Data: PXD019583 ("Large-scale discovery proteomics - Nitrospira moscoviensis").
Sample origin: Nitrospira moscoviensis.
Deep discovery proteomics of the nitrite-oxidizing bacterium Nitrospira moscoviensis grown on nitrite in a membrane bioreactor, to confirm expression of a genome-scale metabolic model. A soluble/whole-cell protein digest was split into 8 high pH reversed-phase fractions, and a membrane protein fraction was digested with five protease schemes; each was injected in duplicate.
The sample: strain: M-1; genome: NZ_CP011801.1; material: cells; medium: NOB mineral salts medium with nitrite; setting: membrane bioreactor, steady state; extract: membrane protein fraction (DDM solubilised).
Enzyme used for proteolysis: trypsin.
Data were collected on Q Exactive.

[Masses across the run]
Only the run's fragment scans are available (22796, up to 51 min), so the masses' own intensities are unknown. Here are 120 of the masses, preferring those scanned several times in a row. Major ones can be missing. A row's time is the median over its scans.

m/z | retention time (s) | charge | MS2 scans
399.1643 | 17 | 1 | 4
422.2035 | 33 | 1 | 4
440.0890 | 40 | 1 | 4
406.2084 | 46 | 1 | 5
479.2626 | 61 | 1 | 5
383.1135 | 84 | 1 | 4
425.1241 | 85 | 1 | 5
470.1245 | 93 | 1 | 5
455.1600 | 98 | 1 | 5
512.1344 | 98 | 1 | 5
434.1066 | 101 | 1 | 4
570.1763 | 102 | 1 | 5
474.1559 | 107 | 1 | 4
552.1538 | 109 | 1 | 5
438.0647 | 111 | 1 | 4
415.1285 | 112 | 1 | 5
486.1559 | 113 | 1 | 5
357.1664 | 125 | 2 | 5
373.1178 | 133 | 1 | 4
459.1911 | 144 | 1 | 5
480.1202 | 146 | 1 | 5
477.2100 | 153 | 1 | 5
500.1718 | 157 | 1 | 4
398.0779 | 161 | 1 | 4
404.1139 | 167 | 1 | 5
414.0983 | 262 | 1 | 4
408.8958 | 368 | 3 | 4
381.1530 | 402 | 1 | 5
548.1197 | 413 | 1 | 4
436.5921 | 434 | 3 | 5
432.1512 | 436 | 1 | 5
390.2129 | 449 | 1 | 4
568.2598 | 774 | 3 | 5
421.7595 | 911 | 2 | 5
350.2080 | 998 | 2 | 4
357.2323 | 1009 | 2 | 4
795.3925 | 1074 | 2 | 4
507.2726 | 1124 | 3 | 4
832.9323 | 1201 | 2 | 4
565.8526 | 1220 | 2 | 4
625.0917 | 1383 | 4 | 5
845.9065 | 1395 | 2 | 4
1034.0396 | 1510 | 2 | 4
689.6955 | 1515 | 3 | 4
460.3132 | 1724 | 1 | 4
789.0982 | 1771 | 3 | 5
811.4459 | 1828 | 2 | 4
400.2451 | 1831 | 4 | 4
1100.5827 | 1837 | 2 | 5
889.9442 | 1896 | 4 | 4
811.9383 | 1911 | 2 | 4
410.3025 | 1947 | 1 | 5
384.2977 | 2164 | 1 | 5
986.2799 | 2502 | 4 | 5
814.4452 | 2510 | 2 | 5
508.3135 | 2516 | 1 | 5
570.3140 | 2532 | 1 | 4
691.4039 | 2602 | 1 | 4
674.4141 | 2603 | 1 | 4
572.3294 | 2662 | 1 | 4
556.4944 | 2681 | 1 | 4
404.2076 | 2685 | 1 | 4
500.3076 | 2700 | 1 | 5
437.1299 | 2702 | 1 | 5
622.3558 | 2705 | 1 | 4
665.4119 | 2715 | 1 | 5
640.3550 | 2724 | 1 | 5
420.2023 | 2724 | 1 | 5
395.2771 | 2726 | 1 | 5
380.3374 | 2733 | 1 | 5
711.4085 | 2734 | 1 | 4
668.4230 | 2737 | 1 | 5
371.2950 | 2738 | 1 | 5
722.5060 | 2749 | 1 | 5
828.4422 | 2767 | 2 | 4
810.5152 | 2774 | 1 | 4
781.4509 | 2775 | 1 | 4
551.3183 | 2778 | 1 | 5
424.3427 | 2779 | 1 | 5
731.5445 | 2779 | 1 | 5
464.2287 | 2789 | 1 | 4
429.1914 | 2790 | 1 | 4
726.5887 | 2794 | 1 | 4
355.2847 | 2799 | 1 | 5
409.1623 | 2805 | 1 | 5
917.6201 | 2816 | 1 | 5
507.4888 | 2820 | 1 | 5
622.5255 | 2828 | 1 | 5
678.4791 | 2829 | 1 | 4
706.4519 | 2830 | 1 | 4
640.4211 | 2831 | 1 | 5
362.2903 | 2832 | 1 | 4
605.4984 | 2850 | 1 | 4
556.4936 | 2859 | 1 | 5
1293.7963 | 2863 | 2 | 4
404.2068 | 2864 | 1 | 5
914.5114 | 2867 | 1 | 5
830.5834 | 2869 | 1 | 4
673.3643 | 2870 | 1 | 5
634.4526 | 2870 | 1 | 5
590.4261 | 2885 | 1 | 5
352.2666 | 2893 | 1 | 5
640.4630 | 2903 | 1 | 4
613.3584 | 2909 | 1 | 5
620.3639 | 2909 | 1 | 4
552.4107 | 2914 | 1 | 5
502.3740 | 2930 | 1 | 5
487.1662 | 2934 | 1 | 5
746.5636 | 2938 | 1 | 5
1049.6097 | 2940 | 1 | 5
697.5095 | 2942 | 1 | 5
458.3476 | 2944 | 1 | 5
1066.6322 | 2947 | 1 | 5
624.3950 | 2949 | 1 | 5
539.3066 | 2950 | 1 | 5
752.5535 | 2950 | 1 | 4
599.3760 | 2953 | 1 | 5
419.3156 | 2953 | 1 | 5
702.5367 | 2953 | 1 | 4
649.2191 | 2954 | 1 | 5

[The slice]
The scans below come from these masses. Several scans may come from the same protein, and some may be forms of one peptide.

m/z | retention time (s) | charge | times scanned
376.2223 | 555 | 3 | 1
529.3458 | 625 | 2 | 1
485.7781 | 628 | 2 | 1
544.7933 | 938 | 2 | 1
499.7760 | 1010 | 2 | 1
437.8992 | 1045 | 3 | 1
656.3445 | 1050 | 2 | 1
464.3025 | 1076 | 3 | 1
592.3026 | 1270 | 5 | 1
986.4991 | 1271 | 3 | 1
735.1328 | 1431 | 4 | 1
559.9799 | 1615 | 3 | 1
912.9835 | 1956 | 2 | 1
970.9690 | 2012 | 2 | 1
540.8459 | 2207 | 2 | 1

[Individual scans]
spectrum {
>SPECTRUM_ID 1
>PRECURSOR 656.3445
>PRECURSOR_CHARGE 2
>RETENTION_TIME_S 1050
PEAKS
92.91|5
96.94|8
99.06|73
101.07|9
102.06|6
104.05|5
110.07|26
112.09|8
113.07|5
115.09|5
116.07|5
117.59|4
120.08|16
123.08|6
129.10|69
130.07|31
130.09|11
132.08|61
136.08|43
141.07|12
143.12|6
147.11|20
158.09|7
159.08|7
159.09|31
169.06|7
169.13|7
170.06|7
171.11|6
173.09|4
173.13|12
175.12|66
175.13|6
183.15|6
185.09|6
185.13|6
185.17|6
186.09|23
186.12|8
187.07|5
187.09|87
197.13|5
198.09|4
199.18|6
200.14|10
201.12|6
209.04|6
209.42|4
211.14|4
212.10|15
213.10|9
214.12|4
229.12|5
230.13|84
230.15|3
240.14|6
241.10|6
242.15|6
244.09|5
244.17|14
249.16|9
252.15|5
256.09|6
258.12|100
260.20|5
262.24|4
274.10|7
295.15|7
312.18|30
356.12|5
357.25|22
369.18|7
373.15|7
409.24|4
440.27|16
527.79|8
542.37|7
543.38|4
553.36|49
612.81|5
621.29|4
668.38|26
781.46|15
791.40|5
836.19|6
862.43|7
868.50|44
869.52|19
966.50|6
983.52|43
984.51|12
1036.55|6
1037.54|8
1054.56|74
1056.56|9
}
Peak assignments: b_2 at 258.12, a_2 at 230.13, y_9 at 1054.56, y_1 at 175.12, y_4 at 553.36, y_7 at 868.50, y_8 at 983.52, immonium W at 159.09, y_2 at 312.18, immonium H at 110.07, y_5 at 668.38, y_3 at 440.27, int. SL-CO at 173.13, y_9-NH3 at 1037.54, y_9 2+ at 527.79, immonium R-NH3 at 112.09, y_1-NH3 at 158.09, y_2-NH3 at 295.15, int. ADS at 274.10, int. WAD at 373.15, int. ADS-H2O at 256.09, y_8-NH3 at 966.50, int. SL at 201.12, y_9-H2O at 1036.55, int. LD at 229.12, int. AD at 187.07
Peptide: AWADSLDLKHR
ID confidence: 99%
Close rivals: nothing close
From: Peroxiredoxin (bcp2, A0A0K2GIB3)

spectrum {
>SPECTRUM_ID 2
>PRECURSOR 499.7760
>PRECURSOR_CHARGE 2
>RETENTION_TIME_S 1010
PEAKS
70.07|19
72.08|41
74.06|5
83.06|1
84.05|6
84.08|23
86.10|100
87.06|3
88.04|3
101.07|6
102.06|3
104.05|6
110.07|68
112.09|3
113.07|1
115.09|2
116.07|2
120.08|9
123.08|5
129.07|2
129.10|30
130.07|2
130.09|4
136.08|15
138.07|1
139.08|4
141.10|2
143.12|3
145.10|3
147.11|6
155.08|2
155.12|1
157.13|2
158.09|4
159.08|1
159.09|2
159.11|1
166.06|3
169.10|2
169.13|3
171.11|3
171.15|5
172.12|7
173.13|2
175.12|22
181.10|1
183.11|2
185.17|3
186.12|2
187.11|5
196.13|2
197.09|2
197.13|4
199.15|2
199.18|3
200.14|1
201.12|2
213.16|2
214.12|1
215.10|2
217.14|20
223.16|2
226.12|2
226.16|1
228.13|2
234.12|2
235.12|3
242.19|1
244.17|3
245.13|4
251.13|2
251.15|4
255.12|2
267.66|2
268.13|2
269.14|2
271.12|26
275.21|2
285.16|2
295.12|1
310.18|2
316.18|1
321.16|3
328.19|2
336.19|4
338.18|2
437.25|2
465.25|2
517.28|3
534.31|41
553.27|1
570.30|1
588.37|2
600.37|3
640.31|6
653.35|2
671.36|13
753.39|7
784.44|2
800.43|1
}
Peak assignments: immonium L/I at 86.10, immonium H at 110.07, y_4 at 534.31, immonium V at 72.08, y_1 at 175.12, immonium P at 70.07, immonium Y at 136.08, y_5 at 671.36, a_2 at 187.11, int. IH at 251.15, int. PV at 197.13, y_1-NH3 at 158.09, y_5 2+ at 336.19, y_2-NH3 at 321.16, int. PV-CO at 169.13, int. VI-CO at 185.17, immonium R-NH3 at 112.09, y_4-NH3 at 517.28, a_1 at 88.04, int. HP at 235.12, b_4 at 465.25, y_2 at 338.18, b_2 at 215.10, y_3 at 437.25, b_3-H2O at 310.18, b_2-H2O at 197.09, b_3 at 328.19, int. VI at 213.16, int. IH-CO at 223.16, y_4 2+ at 267.66
Peptide: (fo)-SVIHPVYR
ID confidence: 80%
Close rivals: nothing close
From: Small ribosomal subunit protein uS17 (rpsQ, A0A0K2G9L5), if the peptide is right

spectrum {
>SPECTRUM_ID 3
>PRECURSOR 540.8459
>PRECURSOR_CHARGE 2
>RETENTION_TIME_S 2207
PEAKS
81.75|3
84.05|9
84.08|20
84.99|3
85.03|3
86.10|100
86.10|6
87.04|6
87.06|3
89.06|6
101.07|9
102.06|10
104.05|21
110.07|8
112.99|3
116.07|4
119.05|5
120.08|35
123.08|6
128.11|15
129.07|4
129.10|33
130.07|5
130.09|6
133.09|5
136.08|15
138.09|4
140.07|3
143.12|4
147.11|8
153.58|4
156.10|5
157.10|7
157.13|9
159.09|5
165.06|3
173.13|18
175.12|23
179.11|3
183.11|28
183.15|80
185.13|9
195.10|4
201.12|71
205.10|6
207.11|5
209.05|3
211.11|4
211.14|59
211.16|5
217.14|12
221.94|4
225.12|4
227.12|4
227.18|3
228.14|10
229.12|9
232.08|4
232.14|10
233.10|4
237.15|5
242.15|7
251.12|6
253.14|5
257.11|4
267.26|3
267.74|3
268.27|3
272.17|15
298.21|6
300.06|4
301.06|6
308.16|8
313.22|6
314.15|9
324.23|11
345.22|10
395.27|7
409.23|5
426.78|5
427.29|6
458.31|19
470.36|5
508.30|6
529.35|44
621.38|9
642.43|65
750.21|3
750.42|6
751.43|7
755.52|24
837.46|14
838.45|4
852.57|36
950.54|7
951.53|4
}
Peak assignments: immonium L/I at 86.10, a_2 at 201.12, y_6 at 642.43, y_5 at 529.35, y_8 at 852.57, y_7 at 755.52, y_1 at 175.12, y_4 at 458.31, int. PLL at 324.23, y_2 at 232.14, y_3 at 345.22, a_1 at 102.06, immonium E-H2O at 84.05, b_2 at 229.12, b_3-H2O at 308.16, int. PLLA at 395.27, int. LLA at 298.21, y_8 2+ at 426.78, b_2-H2O at 211.11
Peptide: EVPLLALIGR
ID confidence: 99%
Close rivals: nothing close
From: Glycogen synthase (glgA, A0A0K2GFS6)

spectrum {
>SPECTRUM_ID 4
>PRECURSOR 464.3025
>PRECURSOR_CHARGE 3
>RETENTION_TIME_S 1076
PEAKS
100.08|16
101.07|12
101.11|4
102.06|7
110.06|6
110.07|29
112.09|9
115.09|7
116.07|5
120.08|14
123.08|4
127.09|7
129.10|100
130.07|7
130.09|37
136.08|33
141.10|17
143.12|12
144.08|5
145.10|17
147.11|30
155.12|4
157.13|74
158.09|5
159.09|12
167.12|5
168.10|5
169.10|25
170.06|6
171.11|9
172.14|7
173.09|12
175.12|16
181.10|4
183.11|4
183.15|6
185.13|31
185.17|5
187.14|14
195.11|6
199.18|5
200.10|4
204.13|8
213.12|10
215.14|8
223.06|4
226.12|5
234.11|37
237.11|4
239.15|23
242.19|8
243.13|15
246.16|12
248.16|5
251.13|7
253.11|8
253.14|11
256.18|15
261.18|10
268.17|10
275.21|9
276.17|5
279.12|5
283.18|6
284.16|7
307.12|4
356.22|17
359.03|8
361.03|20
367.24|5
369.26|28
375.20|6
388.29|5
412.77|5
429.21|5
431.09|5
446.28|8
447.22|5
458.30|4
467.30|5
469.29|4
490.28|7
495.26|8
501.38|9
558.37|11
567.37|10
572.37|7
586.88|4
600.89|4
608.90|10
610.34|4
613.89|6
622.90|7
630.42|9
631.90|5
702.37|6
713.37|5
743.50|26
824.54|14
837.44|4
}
Peak assignments: y_1-H2O at 129.10, y_1-NH3 at 130.09, y_1 at 147.11, b_3 at 369.26, b_2-NH3 at 239.15, b_2 at 256.18, y_7 at 824.54, b_5 at 567.37, immonium R-NH3 at 112.09, b_11 2+ at 622.90, b_10 2+ at 572.37, b_11-H2O 2+ at 613.89, y_2-NH3 2+ at 116.07, y_7 2+ at 412.77, b_8 2+ at 467.30, y_2 at 248.16, y_4 at 458.30, immonium K at 101.11
Peptide: VRIPTPLRPLTK
ID confidence: 99%
Close rivals: nothing close
From: Molybdopterin synthase sulfur carrier subunit (NITMOv2_2400, A0A0K2GCY2)
Probable second peptide in the scan: AILEILKK, 2+, precursor 464.32. Ions: b_2 at 185.13, y_2 at 275.21, y_3 at 388.29, y_4 at 501.38, y_5 at 630.42, y_6 at 743.50

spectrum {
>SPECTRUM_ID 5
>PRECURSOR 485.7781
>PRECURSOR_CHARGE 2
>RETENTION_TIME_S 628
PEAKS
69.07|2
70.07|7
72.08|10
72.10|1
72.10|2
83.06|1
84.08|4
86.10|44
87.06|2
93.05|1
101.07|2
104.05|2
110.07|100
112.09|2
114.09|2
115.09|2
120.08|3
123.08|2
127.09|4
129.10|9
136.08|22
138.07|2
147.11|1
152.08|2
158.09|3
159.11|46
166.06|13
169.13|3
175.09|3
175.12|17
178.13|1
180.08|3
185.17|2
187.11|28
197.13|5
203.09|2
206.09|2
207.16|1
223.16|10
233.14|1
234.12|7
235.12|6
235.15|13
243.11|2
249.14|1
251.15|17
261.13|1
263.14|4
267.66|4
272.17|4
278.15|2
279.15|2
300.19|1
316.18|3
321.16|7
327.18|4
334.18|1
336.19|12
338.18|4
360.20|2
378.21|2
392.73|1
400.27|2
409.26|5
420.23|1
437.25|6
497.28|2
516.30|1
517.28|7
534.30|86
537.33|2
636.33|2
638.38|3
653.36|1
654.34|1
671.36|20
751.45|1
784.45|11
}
Peak assignments: immonium H at 110.07, b_5 at 534.30, a_2 at 159.11, immonium L/I at 86.10, b_2 at 187.11, immonium Y at 136.08, y_5 at 671.36, int. IH at 251.15, y_1 at 175.12, y_5 2+ at 336.19, y_6 at 784.45, int. IH-CO at 223.16, immonium V at 72.08, y_2-NH3 at 321.16, immonium P at 70.07, y_4-NH3 at 517.28, int. HP at 235.12, b_4 at 437.25, int. PV at 197.13, a_4 at 409.26, y_2 at 338.18, b_5 2+ at 267.66, int. PV-CO at 169.13, y_1-NH3 at 158.09, int. PVY at 360.20, immonium R-NH3 at 112.09, y_5-NH3 at 654.34, b_5-H2O at 516.30, y_3-NH3 at 420.23, b_3 at 300.19, y_6 2+ at 392.73
Peptide: SVIHPVYR
ID confidence: 99%
Close rivals: nothing close
From: Small ribosomal subunit protein uS17 (rpsQ, A0A0K2G9L5)
Probable second peptide in the scan: YVAMGGQITHKPR, 3+, precursor 486.59. Ions: b_2 at 263.14, y_2 at 272.17, y_3 at 400.27, y_4 at 537.33, y_5 at 638.38, y_6 at 751.45

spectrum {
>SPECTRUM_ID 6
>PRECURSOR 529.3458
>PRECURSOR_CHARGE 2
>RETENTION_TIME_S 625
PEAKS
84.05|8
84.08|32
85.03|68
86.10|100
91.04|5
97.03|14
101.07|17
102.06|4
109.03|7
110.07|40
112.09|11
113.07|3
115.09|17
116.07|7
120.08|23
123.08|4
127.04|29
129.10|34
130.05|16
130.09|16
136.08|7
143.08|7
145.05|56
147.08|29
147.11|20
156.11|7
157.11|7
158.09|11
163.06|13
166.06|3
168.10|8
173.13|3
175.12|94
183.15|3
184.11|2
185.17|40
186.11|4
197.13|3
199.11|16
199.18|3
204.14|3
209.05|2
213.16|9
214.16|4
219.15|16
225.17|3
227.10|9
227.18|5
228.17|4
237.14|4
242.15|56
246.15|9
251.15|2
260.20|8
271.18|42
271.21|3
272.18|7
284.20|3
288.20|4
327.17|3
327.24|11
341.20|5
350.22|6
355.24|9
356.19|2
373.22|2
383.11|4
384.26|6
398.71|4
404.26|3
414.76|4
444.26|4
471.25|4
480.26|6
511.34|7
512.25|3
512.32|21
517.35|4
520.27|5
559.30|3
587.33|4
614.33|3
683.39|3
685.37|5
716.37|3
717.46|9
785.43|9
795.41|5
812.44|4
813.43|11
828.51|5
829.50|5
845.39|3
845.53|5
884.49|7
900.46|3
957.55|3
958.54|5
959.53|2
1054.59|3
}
Peak assignments: immonium L/I at 86.10, a_2 at 185.17, y_1-H2O at 129.10, immonium K-NH3 at 84.08, y_1 at 147.11, immonium Q at 101.07, y_1-NH3 at 130.09, immonium R-NH3 at 112.09, y_6 at 717.46, b_2 at 213.16, immonium Q-NH3 at 84.05, y_7 at 845.53, y_4 at 517.35, y_7-NH3 2+ at 414.76, y_3 at 404.26
Peptide: VLQTVITRK
ID confidence: 90%
Close rivals: nothing close
From: BFN domain-containing protein (NITMOv2_3708, A0A0K2GGL2)

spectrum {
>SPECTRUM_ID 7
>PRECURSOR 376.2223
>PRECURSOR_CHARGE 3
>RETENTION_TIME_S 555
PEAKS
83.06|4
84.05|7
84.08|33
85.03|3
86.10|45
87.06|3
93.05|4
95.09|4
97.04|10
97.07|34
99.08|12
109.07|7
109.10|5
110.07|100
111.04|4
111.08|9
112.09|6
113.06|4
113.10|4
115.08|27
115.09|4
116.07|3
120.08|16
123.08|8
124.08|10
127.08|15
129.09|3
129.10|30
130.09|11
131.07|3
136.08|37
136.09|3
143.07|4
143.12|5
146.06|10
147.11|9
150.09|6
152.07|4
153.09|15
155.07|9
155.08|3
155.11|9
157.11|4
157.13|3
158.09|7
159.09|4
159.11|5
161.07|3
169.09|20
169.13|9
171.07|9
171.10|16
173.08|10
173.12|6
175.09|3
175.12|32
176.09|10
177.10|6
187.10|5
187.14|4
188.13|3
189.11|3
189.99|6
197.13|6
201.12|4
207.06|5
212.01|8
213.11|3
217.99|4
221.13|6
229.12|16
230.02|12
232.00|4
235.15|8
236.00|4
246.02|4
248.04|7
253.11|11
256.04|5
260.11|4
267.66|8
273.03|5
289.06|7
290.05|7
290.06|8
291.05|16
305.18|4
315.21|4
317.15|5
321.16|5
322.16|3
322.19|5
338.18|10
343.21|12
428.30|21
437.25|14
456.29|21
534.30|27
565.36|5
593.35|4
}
Compared with scan 5, the neutral mass is about 156.10 Da heavier. The peaks in common include that scan's y_1 and y_2. Shifted by that mass: that scan's b_2 to 343.21 (b_3 here), b_3 to 456.29 (b_4 here), b_4 to 593.35 (b_5 here).
Peak assignments: immonium H at 110.07, immonium L/I at 86.10, immonium Y at 136.08, y_1 at 175.12, y_4 at 534.30, b_4 at 456.29, a_4 at 428.30, y_3 at 437.25, b_3 at 343.21, y_2 at 338.18, y_4 2+ at 267.66, y_1-NH3 at 158.09, immonium R-NH3 at 112.09, y_2-NH3 at 321.16, a_5 at 565.36, a_3 at 315.21, b_5 at 593.35, y_1-H2O at 157.11
Peptide: RSVIHPVYR
ID confidence: 99%
Close rivals: nothing close
From: Small ribosomal subunit protein uS17 (rpsQ, A0A0K2G9L5)

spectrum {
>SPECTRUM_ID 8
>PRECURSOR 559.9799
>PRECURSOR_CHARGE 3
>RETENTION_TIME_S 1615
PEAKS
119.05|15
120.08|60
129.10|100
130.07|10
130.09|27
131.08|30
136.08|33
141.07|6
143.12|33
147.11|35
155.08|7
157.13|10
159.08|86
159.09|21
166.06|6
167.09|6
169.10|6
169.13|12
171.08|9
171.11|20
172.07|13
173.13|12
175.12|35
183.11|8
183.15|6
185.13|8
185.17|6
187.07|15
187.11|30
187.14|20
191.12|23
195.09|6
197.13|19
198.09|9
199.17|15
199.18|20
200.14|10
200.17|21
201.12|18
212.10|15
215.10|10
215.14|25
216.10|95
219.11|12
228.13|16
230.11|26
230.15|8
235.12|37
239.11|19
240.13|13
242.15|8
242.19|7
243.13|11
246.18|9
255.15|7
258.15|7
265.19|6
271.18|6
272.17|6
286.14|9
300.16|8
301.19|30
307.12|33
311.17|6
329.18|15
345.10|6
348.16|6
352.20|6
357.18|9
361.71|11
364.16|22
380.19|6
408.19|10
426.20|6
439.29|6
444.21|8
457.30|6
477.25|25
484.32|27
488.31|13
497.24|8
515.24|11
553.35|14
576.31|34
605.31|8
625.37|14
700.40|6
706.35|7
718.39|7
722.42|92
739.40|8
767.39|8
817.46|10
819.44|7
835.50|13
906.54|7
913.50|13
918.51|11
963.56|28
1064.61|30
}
Peak assignments: y_1-H2O at 129.10, b_3 at 216.10, y_6 at 722.42, b_2 at 159.08, y_1 at 147.11, int. PHELV at 576.31, y_10 at 1064.61, a_4 at 301.19, a_2 at 131.08, y_9 at 963.56, y_1-NH3 at 130.09, int. TGA at 230.11, int. LPHE at 477.25, int. PHE at 364.16, int. GGL at 228.13, int. TGA-H2O at 212.10, b_4 at 329.18, y_5 at 625.37, y_4 at 488.31, int. VTG-H2O at 240.13, y_7 at 835.50, b_6 at 515.24, y_6 2+ at 361.71, b_3-H2O at 198.09, int. GLAD at 357.18, y_2 at 246.18, int. ADV at 286.14, int. LAD at 300.16, b_6-H2O at 497.24, int. GLA at 242.15, y_8 at 906.54, int. VTG at 258.15, int. HEL at 380.19, b_2-H2O at 141.07, b_4-H2O at 311.17
Peptide: TGGLADVTGALPHELVK
ID confidence: 99%
Close rivals: nothing close
From: Glycogen synthase (glgA, A0A0K2GFS6)

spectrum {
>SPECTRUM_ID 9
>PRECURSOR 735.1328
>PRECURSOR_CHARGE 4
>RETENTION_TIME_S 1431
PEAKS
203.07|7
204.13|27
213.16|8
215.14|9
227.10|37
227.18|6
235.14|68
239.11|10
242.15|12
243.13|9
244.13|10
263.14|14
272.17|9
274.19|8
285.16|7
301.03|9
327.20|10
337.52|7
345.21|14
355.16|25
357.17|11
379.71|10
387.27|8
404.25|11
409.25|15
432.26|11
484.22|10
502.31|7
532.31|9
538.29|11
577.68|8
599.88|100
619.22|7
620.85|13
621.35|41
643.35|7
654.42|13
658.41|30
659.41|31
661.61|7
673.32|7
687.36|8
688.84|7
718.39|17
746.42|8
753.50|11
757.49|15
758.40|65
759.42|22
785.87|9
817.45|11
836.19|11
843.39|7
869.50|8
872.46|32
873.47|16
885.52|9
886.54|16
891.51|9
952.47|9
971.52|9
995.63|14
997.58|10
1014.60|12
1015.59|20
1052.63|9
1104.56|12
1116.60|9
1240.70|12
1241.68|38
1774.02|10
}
Peak assignments: no ion series assigned
Peptide: unidentified

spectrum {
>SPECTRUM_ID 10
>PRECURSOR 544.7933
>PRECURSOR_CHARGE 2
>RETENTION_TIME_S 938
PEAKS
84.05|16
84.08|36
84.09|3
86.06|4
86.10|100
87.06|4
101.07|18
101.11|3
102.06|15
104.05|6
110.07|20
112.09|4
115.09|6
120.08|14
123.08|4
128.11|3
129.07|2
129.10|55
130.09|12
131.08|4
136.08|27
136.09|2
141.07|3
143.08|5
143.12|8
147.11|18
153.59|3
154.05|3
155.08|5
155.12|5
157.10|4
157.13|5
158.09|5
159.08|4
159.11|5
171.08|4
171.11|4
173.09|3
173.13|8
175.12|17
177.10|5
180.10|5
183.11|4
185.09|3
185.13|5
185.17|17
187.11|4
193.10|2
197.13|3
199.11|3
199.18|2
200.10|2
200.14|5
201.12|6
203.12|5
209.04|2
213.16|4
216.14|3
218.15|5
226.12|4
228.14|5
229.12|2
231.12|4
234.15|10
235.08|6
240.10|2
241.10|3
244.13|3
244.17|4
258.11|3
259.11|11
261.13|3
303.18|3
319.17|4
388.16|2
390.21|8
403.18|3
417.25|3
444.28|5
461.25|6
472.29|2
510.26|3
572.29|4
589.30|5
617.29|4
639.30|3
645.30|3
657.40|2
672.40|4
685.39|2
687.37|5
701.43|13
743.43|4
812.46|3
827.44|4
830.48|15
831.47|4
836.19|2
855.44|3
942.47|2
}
Peak assignments: immonium L/I at 86.10, y_1-H2O at 129.10, immonium K-NH3 at 84.08, y_1 at 147.11, immonium E-H2O at 84.05, immonium E at 102.06, y_7 at 830.48, y_6 at 701.43, y_1-NH3 at 130.09, b_2 at 259.11, y_2 at 234.15, immonium M at 104.05, y_4 at 444.28, a_2 at 231.12, immonium R-NH3 at 112.09, b_2-H2O at 241.10, b_7 at 855.44, y_7-H2O at 812.46, b_5 at 645.30, y_2-H2O at 216.14, immonium K at 101.11, b_8 at 942.47, b_3 at 388.16
Peptide: (fo)-MVETRPLSK
ID confidence: 85%
Close rivals: nothing close
From: Small ribosomal subunit protein uS17 (rpsQ, A0A0K2G9L5)

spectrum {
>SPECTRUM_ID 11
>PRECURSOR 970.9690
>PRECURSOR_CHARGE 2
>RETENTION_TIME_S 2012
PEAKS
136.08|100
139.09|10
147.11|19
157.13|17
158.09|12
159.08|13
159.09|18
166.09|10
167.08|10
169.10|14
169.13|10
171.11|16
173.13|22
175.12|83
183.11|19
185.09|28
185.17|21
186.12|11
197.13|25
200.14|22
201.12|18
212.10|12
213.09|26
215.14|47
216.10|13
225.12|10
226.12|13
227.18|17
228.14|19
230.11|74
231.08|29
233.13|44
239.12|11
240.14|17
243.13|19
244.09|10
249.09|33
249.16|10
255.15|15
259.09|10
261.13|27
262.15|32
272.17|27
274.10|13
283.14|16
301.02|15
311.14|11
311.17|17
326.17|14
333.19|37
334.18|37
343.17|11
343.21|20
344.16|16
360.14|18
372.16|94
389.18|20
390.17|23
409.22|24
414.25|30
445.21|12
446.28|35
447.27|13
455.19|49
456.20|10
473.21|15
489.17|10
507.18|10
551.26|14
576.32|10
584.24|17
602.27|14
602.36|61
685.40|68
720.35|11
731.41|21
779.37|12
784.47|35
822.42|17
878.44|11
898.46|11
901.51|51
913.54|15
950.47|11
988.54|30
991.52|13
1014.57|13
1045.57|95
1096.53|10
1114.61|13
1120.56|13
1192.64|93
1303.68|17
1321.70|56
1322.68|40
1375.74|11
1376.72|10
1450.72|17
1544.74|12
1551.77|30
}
Peak assignments: y_11 at 1045.57, b_3-H2O at 372.16, y_12 at 1192.64, y_1 at 175.12, y_6 at 602.36, y_9 at 901.51, a_2 at 215.14, y_3 at 333.19, y_4 at 446.28, y_2 at 262.15, y_10 at 988.54, y_15 at 1551.77, b_3 at 390.17, y_7 at 731.41, b_2 at 243.13, y_13-H2O at 1303.68, y_14 at 1450.72, b_4-H2O at 473.21, b_3-CH4SO at 326.17, y_1-NH3 at 158.09, int. M(ox)TEE at 507.18, b_2-H2O at 225.12
Peptide: EIM(ox)TEEFGSGLEGVLASR
ID confidence: 99%
Close rivals: nothing close
From: Glycogen synthase (glgA, A0A0K2GFS6)

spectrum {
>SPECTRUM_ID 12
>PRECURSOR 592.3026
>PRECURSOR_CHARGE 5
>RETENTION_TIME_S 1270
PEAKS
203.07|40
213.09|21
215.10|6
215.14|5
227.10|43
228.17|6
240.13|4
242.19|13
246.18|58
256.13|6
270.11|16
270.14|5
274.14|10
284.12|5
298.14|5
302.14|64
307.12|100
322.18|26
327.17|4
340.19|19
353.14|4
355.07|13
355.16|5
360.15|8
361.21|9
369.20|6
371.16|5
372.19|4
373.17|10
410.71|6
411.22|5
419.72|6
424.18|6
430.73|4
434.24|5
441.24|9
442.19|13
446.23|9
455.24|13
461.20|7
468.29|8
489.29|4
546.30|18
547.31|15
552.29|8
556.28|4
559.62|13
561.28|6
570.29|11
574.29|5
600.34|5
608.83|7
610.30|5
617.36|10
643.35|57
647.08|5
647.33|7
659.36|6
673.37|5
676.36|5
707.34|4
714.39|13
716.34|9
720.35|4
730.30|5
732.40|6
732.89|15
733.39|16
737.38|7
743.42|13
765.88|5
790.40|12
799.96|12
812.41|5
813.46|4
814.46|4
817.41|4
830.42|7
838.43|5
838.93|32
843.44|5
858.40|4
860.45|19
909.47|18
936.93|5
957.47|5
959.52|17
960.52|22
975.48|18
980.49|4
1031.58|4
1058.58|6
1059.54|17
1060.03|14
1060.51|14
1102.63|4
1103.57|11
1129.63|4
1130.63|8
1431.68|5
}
Peak assignments: b_3 at 302.14, y_2 at 246.18, b_2 at 203.07, y_14 2+ at 838.93, y_7 at 860.45, int. PEI at 340.19, y_8 at 975.48, y_12 2+ isotope at 733.39, int. PGD at 270.11, y_12 2+ at 732.89, y_14 3+ at 559.62, int. PGDTA at 442.19, y_13 2+ at 790.40, y_9 at 1103.57, y_5 at 617.36, a_3 at 274.14, b_4 at 373.17, y_3 at 361.21, y_9 2+ at 552.29, int. PEIK at 468.29, int. PDF at 360.15, y_14-NH3 2+ at 830.42, y_10 2+ at 608.83, int. PDFT at 461.20, y_2-H2O at 228.17, y_11 2+ at 659.36, y_6 at 732.40, b_3-H2O at 284.12, b_4-H2O at 355.16, y_5-NH3 at 600.34, int. APEI at 411.22, int. APE at 298.14, int. TAP at 270.14, int. PGDT at 371.16, int. KDQ at 372.19, y_7 2+ at 430.73
Peptide: SDVAPEIKPGDTAPDFTLKDQDQKDVK
ID confidence: 99%
Close rivals: nothing close
From: Peroxiredoxin (bcp2, A0A0K2GIB3)
Probable second peptide in the scan: SSLSSRIEVVAPGVNTR, 3+, precursor 591.33. Ions: y_5 at 546.30, y_6 at 643.35, y_7 at 714.39, y_8 at 813.46, b_9 at 959.52, b_10 at 1058.58

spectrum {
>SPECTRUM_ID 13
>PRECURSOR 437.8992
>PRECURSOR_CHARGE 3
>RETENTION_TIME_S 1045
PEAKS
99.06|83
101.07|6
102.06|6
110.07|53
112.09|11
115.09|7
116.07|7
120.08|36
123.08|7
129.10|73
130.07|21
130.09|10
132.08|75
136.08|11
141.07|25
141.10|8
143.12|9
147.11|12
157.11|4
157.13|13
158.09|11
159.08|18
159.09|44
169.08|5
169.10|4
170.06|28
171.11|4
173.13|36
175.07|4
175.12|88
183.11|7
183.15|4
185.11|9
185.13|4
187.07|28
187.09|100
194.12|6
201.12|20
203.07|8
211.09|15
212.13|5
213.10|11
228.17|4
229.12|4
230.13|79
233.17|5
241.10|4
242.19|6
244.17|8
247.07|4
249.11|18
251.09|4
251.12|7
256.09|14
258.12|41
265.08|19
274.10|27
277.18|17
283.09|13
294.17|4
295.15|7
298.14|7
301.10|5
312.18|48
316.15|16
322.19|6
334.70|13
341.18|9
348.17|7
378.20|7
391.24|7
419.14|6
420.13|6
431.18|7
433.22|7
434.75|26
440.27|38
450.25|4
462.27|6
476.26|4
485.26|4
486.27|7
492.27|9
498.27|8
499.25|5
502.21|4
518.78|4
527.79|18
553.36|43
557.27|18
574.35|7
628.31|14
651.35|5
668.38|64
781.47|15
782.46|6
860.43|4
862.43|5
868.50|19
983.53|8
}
Same neutral mass as scan 1, at another charge and at about the same time. The peaks in common include scan 1's y_1, y_2, y_3, y_4, y_5, y_7, y_8 and y_9 2+.
Peak assignments: y_1 at 175.12, a_2 at 230.13, y_5 at 668.38, immonium H at 110.07, y_2 at 312.18, immonium W at 159.09, y_4 at 553.36, b_2 at 258.12, y_3 at 440.27, int. ADS at 274.10, y_7 2+ at 434.75, y_7 at 868.50, y_9 2+ at 527.79, y_4 2+ at 277.18, int. DSL at 316.15, y_6 at 781.47, int. ADS-H2O at 256.09, y_5 2+ at 334.70, y_1-NH3 at 158.09, immonium R-NH3 at 112.09, y_8 2+ at 492.27, y_8 at 983.53, y_6 2+ at 391.24, y_2-NH3 at 295.15, int. DSLD at 431.18, int. DSL-H2O at 298.14, y_5-NH3 at 651.35, y_3-NH3 2+ at 212.13, y_2-H2O at 294.17, y_1-H2O at 157.11, y_9-H2O 2+ at 518.78
Peptide: AWADSLDLKHR
ID confidence: 98%
Close rivals: nothing close
From: Peroxiredoxin (bcp2, A0A0K2GIB3)

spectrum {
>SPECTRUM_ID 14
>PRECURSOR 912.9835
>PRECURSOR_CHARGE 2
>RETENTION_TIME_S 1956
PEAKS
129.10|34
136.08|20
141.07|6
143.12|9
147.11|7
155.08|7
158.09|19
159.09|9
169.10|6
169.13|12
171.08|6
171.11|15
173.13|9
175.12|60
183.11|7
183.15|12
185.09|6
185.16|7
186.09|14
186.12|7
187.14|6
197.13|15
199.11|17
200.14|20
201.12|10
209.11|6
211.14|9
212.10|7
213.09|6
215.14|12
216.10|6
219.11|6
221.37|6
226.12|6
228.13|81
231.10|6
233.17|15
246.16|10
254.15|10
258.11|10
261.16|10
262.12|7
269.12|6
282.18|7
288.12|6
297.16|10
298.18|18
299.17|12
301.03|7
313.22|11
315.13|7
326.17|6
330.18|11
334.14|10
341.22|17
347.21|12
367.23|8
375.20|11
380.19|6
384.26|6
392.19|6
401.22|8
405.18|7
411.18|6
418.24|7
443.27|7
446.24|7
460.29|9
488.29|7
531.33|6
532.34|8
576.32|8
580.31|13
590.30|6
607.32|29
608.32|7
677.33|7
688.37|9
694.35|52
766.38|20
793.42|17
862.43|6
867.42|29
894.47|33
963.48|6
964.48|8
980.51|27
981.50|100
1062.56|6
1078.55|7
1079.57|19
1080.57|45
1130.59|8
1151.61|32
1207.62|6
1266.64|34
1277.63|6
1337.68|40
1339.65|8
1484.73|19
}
Peak assignments: y_9 at 981.50, b_3 at 228.13, y_1 at 175.12, y_6 at 694.35, y_10 at 1080.57, y_13 at 1337.68, y_12 at 1266.64, y_8 at 894.47, y_11 at 1151.61, y_5 at 607.32, a_3 at 200.14, immonium Y at 136.08, y_14 at 1484.73, y_1-NH3 at 158.09, int. PT at 199.11, y_7 at 793.42, b_4 at 341.22, int. LF-CO at 233.17, int. GI at 171.11, a_4 at 313.22, int. FAD at 334.14, y_2 at 246.16, int. ADA at 258.11, int. TV at 201.12, int. LF at 261.16, int. TV-CO at 173.13, a_5 at 460.29, int. GI-CO at 143.12, y_9-NH3 at 964.48, int. FADA at 405.18, int. TV-H2O at 183.11, y_6-NH3 at 677.33, b_5 at 488.29, int. FA at 219.11, int. SP at 185.09, y_10-H2O at 1062.56, y_3-NH3 at 392.19, y_5-NH3 at 590.30
Peptide: GGILFADAVSTVSPTYAR
ID confidence: 99%
Close rivals: nothing close
From: Glycogen synthase (glgA, A0A0K2GFS6)

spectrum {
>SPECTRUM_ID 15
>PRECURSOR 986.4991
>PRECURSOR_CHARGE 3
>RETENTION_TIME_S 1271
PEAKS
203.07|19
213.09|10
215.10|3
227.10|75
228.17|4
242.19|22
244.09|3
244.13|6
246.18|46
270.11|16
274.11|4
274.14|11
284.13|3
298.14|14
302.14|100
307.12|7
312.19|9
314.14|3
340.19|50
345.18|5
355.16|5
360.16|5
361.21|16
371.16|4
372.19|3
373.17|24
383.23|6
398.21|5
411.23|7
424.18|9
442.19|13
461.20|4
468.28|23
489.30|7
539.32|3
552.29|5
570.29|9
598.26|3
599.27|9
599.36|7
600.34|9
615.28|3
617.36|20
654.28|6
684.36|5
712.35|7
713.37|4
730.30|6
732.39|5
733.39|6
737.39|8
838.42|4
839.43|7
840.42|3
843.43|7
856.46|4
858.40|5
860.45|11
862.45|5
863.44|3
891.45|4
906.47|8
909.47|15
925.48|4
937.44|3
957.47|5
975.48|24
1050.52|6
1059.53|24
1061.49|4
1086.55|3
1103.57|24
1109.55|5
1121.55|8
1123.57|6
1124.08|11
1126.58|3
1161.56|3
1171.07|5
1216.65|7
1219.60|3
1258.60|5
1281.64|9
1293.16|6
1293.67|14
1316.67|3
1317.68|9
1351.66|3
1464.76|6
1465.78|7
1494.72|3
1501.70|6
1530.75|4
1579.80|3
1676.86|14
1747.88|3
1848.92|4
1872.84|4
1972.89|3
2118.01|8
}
The same neutral mass as scan 12, in a different charge state and at about the same time. Shared peaks include that scan's y_2, y_3, y_5, y_6, y_7, y_8, y_9 and y_9 2+.
Peak assignments: b_3 at 302.14, int. PE at 227.10, int. PEI at 340.19, y_2 at 246.18, y_19 2+ at 1059.53, b_4 at 373.17, y_8 at 975.48, y_9 at 1103.57, int. PEIK at 468.28, int. IK at 242.19, y_5 at 617.36, b_2 at 203.07, int. PGD at 270.11, y_3 at 361.21, y_23 2+ isotope at 1293.67, int. APE at 298.14, y_14 at 1676.86, int. PGDTA at 442.19, y_7 at 860.45, y_20 2+ isotope at 1124.08, a_3 at 274.14, int. PD at 213.09, y_5-NH3 at 600.34, b_6 at 599.27, y_11 at 1317.68, b_13 at 1281.64, y_19 at 2118.01, y_4 at 489.30, y_10 at 1216.65, y_5-H2O at 599.36, y_7-NH3 at 843.43, b_7 at 712.35, y_12 isotope at 1465.78, int. APEI at 411.23, y_23 2+ at 1293.16, int. KD at 244.13, y_12 at 1464.76, y_20 2+ at 1123.57, y_19-H2O 2+ at 1050.52, b_22 2+ at 1171.07, b_4-H2O at 355.16, y_8-H2O at 957.47, a_4 at 345.18, y_6 at 732.39, b_11 at 1109.55, int. PDF at 360.16, y_9 2+ at 552.29, y_2-H2O at 228.17, y_16 at 1848.92, int. PDFT at 461.20, int. PGDT at 371.16, y_13 at 1579.80, b_3-H2O at 284.13, int. DV at 215.10, y_15 at 1747.88, y_9-NH3 at 1086.55, int. DQ at 244.09, int. KDQ at 372.19
Peptide: SDVAPEIKPGDTAPDFTLKDQDQKDVK
ID confidence: 99%
Close rivals: nothing close
From: Peroxiredoxin (bcp2, A0A0K2GIB3)

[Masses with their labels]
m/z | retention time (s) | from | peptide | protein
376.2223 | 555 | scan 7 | RSVIHPVYR | rpsQ
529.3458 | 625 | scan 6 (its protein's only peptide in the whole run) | VLQTVITRK | BFN domain-containing protein (A0A0K2GGL2) (rests on one peptide)
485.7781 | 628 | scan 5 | SVIHPVYR | rpsQ
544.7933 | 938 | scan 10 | (fo)-MVETRPLSK | rpsQ
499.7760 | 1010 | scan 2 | (fo)-SVIHPVYR (uncertain) | rpsQ, if the peptide is right
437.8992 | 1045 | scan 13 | AWADSLDLKHR | bcp2
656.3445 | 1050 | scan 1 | AWADSLDLKHR | bcp2
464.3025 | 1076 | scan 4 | VRIPTPLRPLTK | Molybdopterin synthase sulfur carrier subunit (A0A0K2GCY2)
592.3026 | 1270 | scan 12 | SDVAPEIKPGDTAPDFTLKDQDQKDVK | bcp2
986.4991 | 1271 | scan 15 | SDVAPEIKPGDTAPDFTLKDQDQKDVK | bcp2
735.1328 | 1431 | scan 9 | not assigned | -
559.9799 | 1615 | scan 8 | TGGLADVTGALPHELVK | glgA
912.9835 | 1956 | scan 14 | GGILFADAVSTVSPTYAR | glgA
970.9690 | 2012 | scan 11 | EIM(ox)TEEFGSGLEGVLASR | glgA
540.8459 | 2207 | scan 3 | EVPLLALIGR | glgA

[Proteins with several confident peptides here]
- Scans 1, 12, 13 and 15: 2 peptides of Peroxiredoxin (bcp2, A0A0K2GIB3). These scans cover residues 2-28 and 85-95 of its 156 residues.
- Scans 3, 8, 11 and 14: 4 peptides of Glycogen synthase (glgA, A0A0K2GFS6). These scans cover residues 25-41, 220-255 and 308-317 of its 493 residues.
- Scans 5, 7 and 10: 3 peptides of Small ribosomal subunit protein uS17 (rpsQ, A0A0K2G9L5). These scans cover residues 29-37 and 63-71 of its 87 residues. Scan 2 may belong here too.